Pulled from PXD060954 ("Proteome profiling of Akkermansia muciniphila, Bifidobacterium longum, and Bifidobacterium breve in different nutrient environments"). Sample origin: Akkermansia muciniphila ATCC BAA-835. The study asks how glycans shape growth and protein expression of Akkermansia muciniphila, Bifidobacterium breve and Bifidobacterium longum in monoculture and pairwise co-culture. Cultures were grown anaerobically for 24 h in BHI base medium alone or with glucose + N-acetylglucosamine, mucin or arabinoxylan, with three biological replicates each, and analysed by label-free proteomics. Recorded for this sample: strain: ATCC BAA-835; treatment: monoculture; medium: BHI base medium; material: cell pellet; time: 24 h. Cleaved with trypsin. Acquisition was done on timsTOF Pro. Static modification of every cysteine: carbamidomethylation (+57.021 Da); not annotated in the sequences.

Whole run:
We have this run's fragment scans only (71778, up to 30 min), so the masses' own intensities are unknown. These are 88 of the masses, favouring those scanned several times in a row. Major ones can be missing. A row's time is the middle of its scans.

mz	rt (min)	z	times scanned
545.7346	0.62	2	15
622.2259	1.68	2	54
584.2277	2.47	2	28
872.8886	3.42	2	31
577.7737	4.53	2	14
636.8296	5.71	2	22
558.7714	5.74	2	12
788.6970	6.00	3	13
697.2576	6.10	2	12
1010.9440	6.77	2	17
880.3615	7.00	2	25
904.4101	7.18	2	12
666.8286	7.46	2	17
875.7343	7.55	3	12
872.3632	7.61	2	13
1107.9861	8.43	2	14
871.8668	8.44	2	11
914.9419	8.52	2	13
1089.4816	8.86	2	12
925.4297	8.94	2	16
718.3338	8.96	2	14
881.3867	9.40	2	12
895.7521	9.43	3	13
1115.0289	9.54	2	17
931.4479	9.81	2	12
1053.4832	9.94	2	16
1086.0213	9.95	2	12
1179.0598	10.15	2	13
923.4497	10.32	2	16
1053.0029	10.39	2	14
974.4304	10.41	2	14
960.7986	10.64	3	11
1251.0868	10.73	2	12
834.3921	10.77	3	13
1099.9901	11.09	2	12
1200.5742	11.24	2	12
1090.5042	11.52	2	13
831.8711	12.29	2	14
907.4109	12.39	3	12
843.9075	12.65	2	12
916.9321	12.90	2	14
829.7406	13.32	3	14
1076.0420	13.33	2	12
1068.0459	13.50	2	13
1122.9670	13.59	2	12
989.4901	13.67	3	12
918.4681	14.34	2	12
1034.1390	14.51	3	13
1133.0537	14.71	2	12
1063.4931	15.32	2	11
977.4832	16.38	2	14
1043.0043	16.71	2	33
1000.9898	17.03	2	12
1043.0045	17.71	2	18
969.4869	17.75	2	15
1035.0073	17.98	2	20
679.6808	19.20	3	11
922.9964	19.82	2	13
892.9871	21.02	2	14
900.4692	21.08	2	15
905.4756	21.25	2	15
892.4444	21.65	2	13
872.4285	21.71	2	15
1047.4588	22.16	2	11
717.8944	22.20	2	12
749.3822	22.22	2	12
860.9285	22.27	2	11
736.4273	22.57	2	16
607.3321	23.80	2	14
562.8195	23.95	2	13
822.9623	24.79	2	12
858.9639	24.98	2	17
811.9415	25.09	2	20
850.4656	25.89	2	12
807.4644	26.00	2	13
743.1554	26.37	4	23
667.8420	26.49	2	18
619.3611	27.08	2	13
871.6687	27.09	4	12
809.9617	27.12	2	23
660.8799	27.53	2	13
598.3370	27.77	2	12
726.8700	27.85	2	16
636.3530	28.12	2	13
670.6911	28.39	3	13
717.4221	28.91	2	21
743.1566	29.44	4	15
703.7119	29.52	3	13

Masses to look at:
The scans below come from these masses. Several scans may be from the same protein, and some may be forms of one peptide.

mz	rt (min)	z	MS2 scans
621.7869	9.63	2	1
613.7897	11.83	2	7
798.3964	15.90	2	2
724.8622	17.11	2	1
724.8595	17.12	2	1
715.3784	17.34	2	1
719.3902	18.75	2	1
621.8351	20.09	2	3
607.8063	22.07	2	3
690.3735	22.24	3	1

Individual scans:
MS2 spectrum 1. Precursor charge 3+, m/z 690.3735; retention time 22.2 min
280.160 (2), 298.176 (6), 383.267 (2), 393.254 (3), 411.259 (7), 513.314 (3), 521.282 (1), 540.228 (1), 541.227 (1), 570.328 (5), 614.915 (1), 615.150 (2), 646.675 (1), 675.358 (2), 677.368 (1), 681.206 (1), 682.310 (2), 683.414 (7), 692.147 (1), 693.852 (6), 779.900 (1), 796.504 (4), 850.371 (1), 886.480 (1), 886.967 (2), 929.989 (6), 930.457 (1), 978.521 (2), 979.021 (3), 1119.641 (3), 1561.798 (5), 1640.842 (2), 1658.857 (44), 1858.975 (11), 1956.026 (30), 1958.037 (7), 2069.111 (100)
Candidate: IPSLPPDTEWHLIGPLQR (99%)
Source protein: Pyridoxal phosphate homeostasis protein (Amuc_1763, B2UMM5)
Assignments:
y4: 513.314
y5: 570.328
y6: 683.414
y7: 796.504
y9: 1119.641
y11 2+: 675.358
y13: 1561.798
y14: 1658.857
y15 2+: 886.480
y16: 1858.975
y16 2+: 929.989
y17: 1956.026
y17 2+: 978.521
b3: 298.176
b4: 411.259
b12 2+: 693.852
y14-H2O: 1640.842
b3-H2O: 280.160
b4-H2O: 393.254
a4: 383.267
p: 2069.111
int. PPDTE: 540.228
y17 2+ 13C: 979.021

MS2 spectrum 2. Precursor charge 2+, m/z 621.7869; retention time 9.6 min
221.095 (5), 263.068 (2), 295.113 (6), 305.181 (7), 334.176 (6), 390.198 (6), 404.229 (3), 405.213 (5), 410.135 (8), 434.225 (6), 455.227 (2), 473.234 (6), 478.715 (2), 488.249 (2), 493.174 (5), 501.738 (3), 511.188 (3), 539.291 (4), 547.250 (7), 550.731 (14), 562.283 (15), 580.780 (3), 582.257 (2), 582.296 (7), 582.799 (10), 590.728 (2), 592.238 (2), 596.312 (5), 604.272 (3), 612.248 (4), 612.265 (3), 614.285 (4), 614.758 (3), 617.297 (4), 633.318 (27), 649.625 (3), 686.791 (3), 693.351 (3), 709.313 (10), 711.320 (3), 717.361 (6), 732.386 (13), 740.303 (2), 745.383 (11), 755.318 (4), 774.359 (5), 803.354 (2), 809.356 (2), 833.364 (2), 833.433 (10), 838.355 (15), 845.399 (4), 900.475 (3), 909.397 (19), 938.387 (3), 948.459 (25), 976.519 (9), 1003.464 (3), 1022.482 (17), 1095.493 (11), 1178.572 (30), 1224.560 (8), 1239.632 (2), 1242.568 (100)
Candidate: FM[Oxidation]DTVAQETGK (99%)
Source protein: Pyridoxal phosphate homeostasis protein (Amuc_1763, B2UMM5)
Assignments:
y3: 305.181
y4: 434.225
y5: 562.283
y6: 633.318
y7: 732.386
y8: 833.433
y9: 948.459
y10: 1095.493
b2: 295.113
b3: 410.135
b4: 511.188
b7: 809.356
b8: 938.387
b4-H2O: 493.174
b5-H2O: 592.238
p: 1242.568

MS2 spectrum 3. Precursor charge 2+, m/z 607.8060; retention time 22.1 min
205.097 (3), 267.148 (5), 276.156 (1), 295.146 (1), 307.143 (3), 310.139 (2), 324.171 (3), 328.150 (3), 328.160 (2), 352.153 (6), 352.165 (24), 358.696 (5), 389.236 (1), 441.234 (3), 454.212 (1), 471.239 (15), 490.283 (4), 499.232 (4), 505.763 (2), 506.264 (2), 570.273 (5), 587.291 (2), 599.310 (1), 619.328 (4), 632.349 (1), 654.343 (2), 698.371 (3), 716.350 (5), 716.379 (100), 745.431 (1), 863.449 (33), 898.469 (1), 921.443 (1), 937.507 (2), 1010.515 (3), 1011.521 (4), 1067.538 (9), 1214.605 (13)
Candidate: FGFFPETLEK (99%)
Source protein: Pyridoxal phosphate homeostasis protein (Amuc_1763, B2UMM5)
Assignments:
y2: 276.156
y3: 389.236
y4: 490.283
y5: 619.328
y6: 716.379
y6 2+: 358.696
y7: 863.449
y8: 1010.515
y8 2+: 505.763
y9: 1067.538
b2: 205.097
b3: 352.165
b4: 499.232
y6-H2O: 698.371
b8-H2O: 921.443
a3: 324.171
a4: 471.239
p: 1214.605
int. FF-CO: 267.148
int. FF: 295.146
int. PET-H2O: 310.139
int. PET: 328.150
int. PETL: 441.234
int. PETLE: 570.273
y8 2+ 13C: 506.264
y8 13C: 1011.521

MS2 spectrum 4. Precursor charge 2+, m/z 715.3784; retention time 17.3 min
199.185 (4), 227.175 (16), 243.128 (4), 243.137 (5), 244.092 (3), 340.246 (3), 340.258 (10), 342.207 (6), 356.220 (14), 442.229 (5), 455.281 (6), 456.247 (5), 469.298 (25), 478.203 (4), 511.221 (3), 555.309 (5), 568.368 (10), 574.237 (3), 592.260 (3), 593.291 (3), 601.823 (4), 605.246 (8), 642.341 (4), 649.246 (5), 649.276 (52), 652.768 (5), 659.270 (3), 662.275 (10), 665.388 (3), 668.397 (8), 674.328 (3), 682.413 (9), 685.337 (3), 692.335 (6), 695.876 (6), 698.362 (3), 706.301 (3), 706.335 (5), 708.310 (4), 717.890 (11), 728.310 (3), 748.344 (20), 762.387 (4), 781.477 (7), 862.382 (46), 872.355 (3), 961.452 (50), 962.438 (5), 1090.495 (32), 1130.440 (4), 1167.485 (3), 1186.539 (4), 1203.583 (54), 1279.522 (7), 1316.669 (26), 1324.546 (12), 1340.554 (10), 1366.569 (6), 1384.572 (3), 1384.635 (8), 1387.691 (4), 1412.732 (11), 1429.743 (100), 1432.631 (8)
Candidate: ILLEVNVGDENSK (85%)
Assignments:
y5: 592.260
y6: 649.276
y7: 748.344
y8: 862.382
y9: 961.452
y10: 1090.495
y11: 1203.583
y12: 1316.669
b2: 227.175
b3: 340.258
b4: 469.298
b5: 568.368
b6: 682.413
b7: 781.477
y5-H2O: 574.237
y11-NH3: 1186.539
y11-H2O 2+: 593.291
b6-NH3: 665.388
p: 1429.743
int. EN: 244.092
int. EVNV: 442.229
int. LLEV: 455.281
int. LEVN: 456.247

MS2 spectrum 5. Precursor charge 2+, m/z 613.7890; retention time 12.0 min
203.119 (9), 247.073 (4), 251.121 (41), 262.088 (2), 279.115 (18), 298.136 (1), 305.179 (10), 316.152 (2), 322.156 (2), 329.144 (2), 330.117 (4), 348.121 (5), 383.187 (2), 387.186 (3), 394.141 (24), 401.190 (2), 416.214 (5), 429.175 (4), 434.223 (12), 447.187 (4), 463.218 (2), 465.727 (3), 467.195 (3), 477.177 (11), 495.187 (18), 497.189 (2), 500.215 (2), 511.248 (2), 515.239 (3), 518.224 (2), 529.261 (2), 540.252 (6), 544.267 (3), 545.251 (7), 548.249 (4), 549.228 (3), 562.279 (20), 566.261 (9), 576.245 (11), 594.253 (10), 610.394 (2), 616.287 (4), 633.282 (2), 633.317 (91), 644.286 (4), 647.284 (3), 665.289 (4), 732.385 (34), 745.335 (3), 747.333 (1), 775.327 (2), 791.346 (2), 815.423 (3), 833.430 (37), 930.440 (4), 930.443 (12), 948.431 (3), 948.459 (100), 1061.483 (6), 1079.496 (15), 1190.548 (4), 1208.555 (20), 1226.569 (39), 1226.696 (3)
Compared with scan 2, the neutral mass is about 16.00 Da lighter. Recurring here: scan 2's y3, y4, y5, y6, y7, y8 and y9. Moved by the same mass: scan 2's b2 to 279.115, b3 to 394.141, b4 to 495.187, y10 to 1079.496.
Candidate: FMDTVAQETGK (99%)
Source protein: Pyridoxal phosphate homeostasis protein (Amuc_1763, B2UMM5)
Assignments:
y3: 305.179
y4: 434.223
y5: 562.279
y6: 633.317
y7: 732.385
y8: 833.430
y9: 948.459
y10: 1079.496
y10 2+: 540.252
b2: 279.115
b3: 394.141
b4: 495.187
b5: 594.253
b6: 665.289
y4-H2O: 416.214
y5-H2O: 544.267
y5-NH3: 545.251
y6-NH3: 616.287
y8-H2O: 815.423
y9-H2O: 930.443
y9-H2O 2+: 465.727
y10-H2O: 1061.483
b4-H2O: 477.177
b5-H2O: 576.245
b6-H2O: 647.284
a2: 251.121
a4: 467.195
a5: 566.261
p: 1226.569
int. MD: 247.073
int. AQE: 329.144
int. MDT: 348.121
int. DTVA: 387.186
int. MDTV: 447.187

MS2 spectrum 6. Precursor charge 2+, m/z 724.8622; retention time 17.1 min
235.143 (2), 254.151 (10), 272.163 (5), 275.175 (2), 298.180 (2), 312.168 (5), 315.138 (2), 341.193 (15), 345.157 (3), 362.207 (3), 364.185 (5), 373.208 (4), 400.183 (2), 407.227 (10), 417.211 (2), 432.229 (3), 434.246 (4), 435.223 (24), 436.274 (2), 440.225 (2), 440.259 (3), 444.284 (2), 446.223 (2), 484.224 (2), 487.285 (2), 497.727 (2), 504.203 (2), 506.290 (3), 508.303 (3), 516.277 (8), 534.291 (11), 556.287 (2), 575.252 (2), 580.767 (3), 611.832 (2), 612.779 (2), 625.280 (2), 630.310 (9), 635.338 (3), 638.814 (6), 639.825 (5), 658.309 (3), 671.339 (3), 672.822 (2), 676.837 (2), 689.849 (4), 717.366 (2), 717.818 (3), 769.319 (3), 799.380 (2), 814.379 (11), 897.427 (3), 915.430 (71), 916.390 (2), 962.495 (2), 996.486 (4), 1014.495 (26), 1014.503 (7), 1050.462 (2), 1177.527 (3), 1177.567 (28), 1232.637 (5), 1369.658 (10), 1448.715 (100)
Candidate: ATVYVTENMVGHK (99%)
Source protein: Small ribosomal subunit protein uS19 (rpsS, B2UMT6)
Assignments:
y3: 341.193
y4: 440.259
y7: 814.379
y8: 915.430
y9: 1014.503
y10: 1177.567
y11 2+: 638.814
b3: 272.163
b4: 435.223
b5: 534.291
b6: 635.338
y8-H2O: 897.427
y9-H2O: 996.486
y10-NH3 2+: 580.767
y11-NH3 2+: 630.310
b3-H2O: 254.151
b4-H2O: 417.211
b5-H2O: 516.277
a4: 407.227
p: 1448.715
int. NMV: 345.157
int. VYV: 362.207
int. TVY: 364.185

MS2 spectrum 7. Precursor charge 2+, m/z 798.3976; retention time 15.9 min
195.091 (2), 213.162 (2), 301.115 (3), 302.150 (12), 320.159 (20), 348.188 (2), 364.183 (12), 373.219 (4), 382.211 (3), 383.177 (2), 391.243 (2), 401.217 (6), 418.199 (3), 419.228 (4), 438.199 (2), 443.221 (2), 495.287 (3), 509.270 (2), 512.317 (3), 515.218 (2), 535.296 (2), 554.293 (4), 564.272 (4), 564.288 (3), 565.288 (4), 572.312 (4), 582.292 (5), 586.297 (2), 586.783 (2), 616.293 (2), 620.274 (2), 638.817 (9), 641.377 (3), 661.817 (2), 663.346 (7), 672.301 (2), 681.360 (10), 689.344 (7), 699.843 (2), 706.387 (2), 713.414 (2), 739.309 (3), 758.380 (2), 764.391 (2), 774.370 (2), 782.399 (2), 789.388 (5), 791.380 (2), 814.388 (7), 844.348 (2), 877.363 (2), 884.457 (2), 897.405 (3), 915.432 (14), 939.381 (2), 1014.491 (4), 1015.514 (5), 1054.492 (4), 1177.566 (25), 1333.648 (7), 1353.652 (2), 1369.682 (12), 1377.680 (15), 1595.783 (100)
Against scan 6, this peptide measures about 147.07 Da heavier. The peaks in common include that scan's y7, y8, y9, y10 and y11 2+. Moved by the same mass: that scan's b3 to 419.228 (b4 here), b4 to 582.292 (b5 here), b5 to 681.360 (b6 here), b6 to 782.399 (b7 here).
Candidate: FATVYVTENMVGHK (90%)
Source protein: Small ribosomal subunit protein uS19 (rpsS, B2UMT6)
Assignments:
y7: 814.388
y8: 915.432
y9: 1014.491
y10: 1177.566
y11 2+: 638.817
y12: 1377.680
y12 2+: 689.344
b3: 320.159
b4: 419.228
b5: 582.292
b6: 681.360
b7: 782.399
b3-H2O: 302.150
b4-H2O: 401.217
b6-H2O: 663.346
b7-H2O: 764.391
a5: 554.293
p-H2O 2+: 789.388
p: 1595.783
int. TVY: 364.183

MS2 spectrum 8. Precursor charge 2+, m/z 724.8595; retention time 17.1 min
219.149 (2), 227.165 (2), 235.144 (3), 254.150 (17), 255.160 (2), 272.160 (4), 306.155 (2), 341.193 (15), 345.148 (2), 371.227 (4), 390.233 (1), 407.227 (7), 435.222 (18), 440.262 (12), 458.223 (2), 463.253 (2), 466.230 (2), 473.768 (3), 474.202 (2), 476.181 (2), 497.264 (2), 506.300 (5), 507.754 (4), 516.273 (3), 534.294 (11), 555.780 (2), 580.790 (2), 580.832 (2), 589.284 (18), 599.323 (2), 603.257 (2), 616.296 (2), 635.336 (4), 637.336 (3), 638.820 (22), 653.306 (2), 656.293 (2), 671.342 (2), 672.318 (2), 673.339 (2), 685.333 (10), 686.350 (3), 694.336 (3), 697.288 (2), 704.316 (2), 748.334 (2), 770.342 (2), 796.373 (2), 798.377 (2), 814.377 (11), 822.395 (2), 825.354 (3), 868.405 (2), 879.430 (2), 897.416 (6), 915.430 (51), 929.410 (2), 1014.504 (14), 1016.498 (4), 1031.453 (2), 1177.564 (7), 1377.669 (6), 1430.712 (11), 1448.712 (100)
The same precursor as scan 6 and at about the same time. Recurring here: scan 6's b6, y3, y4, y7, y8, y9, y10 and y11 2+.
Candidate: ATVYVTENMVGHK (99%)
Source protein: Small ribosomal subunit protein uS19 (rpsS, B2UMT6)
Assignments:
y3: 341.193
y4: 440.262
y6: 685.333
y7: 814.377
y8: 915.430
y8 2+: 458.223
y9: 1014.504
y9 2+: 507.754
y10: 1177.564
y10 2+: 589.284
y11 2+: 638.820
y12: 1377.669
b3: 272.160
b4: 435.222
b5: 534.294
b6: 635.336
y7-H2O: 796.373
y8-H2O: 897.416
b3-H2O: 254.150
b5-H2O: 516.273
a4: 407.227
p: 1448.712
int. TVYV: 463.253
int. ENMV: 474.202
int. TENM: 476.181

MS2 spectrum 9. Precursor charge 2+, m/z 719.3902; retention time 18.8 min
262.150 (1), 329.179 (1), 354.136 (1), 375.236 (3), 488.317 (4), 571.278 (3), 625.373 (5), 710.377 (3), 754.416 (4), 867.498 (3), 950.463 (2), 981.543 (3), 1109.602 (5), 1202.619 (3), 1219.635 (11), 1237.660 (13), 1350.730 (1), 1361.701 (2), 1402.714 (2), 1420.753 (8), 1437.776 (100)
Candidate: SIQQNLEHILSR (99%)
Source protein: Pyridoxal phosphate homeostasis protein (Amuc_1763, B2UMM5)
Assignments:
y2: 262.150
y3: 375.236
y4: 488.317
y5: 625.373
y6: 754.416
y7: 867.498
y8: 981.543
y9: 1109.602
y10: 1237.660
y11: 1350.730
b3: 329.179
b5: 571.278
b8: 950.463
y10-H2O: 1219.635
p-H2O 2+: 710.377
p: 1437.776

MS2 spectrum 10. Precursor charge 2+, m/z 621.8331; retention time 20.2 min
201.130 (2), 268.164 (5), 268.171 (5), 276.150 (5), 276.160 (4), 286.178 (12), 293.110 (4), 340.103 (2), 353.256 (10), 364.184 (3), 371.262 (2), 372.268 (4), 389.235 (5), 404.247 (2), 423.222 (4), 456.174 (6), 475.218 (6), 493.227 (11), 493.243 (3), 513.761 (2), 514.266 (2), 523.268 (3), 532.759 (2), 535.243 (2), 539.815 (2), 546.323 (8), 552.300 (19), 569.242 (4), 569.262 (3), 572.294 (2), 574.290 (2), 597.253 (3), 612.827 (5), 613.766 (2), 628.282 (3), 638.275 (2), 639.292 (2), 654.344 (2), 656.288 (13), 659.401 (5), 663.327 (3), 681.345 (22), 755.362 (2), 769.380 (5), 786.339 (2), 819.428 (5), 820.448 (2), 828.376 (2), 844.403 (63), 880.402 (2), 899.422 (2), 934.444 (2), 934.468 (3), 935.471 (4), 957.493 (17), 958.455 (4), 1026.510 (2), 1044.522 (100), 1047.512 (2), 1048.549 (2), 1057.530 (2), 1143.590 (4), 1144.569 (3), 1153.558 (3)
Candidate: VVSIYEYLEK (99%)
Source protein: SSS sodium solute transporter superfamily (Amuc_0171, B2ULX1)
Assignments:
y2: 276.160
y3: 389.235
y4: 552.300
y5: 681.345
y6: 844.403
y7: 957.493
y8: 1044.522
y9: 1143.590
y9 2+: 572.294
b3: 286.178
y5-H2O: 663.327
y8-H2O: 1026.510
y8-H2O 2+: 513.761
b3-H2O: 268.164
p-H2O 2+: 612.827
int. YE: 293.110
int. SIY: 364.184
int. YEY: 456.174
int. SIYE: 493.227
int. IYEY: 569.262
y8-H2O 2+ 13C: 514.266

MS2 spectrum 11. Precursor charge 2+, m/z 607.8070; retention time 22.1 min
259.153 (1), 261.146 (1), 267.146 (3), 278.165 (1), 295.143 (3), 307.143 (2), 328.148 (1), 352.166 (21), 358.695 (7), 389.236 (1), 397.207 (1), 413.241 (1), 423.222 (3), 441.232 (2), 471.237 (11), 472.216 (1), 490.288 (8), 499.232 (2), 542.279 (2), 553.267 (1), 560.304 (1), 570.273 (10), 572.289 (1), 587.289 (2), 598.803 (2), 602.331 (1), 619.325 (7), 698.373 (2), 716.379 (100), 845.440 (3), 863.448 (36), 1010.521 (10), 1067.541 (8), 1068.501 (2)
Same precursor as scan 3 and at about the same time. Recurring here: scan 3's y3, y4, y5, y6, y6 2+, y7, y8 and y9.
Candidate: FGFFPETLEK (99%)
Source protein: Pyridoxal phosphate homeostasis protein (Amuc_1763, B2UMM5)
Assignments:
y3: 389.236
y4: 490.288
y5: 619.325
y6: 716.379
y6 2+: 358.695
y7: 863.448
y8: 1010.521
y9: 1067.541
b3: 352.166
b4: 499.232
b9: 1068.501
y6-H2O: 698.373
y7-H2O: 845.440
y7-H2O 2+: 423.222
a4: 471.237
p-H2O 2+: 598.803
int. FF: 295.143
int. PET: 328.148
int. PETL: 441.232
int. PETLE: 570.273

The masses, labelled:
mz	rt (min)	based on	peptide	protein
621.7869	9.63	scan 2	FM[Oxidation]DTVAQETGK	Pyridoxal phosphate homeostasis protein (B2UMM5)
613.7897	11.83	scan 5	FMDTVAQETGK	Pyridoxal phosphate homeostasis protein (B2UMM5)
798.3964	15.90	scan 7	FATVYVTENMVGHK	rpsS
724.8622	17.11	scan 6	ATVYVTENMVGHK	rpsS
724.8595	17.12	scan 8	ATVYVTENMVGHK	rpsS
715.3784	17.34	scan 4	ILLEVNVGDENSK	-
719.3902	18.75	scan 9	SIQQNLEHILSR	Pyridoxal phosphate homeostasis protein (B2UMM5)
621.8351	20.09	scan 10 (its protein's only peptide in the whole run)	VVSIYEYLEK	SSS sodium solute transporter superfamily (B2ULX1) (rests on one peptide)
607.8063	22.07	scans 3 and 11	FGFFPETLEK	Pyridoxal phosphate homeostasis protein (B2UMM5)
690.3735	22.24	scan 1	IPSLPPDTEWHLIGPLQR	Pyridoxal phosphate homeostasis protein (B2UMM5)

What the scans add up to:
- Scans 1, 2, 3, 5, 9 and 11: 4 peptides of Pyridoxal phosphate homeostasis protein (Amuc_1763, B2UMM5). These scans cover residues 2-13, 65-82, 106-116 and 133-142 of its 231 residues.
- Scans 6, 7 and 8: 2 peptides of Small ribosomal subunit protein uS19 (rpsS, B2UMT6). These scans cover residues 57-70 of its 89 residues.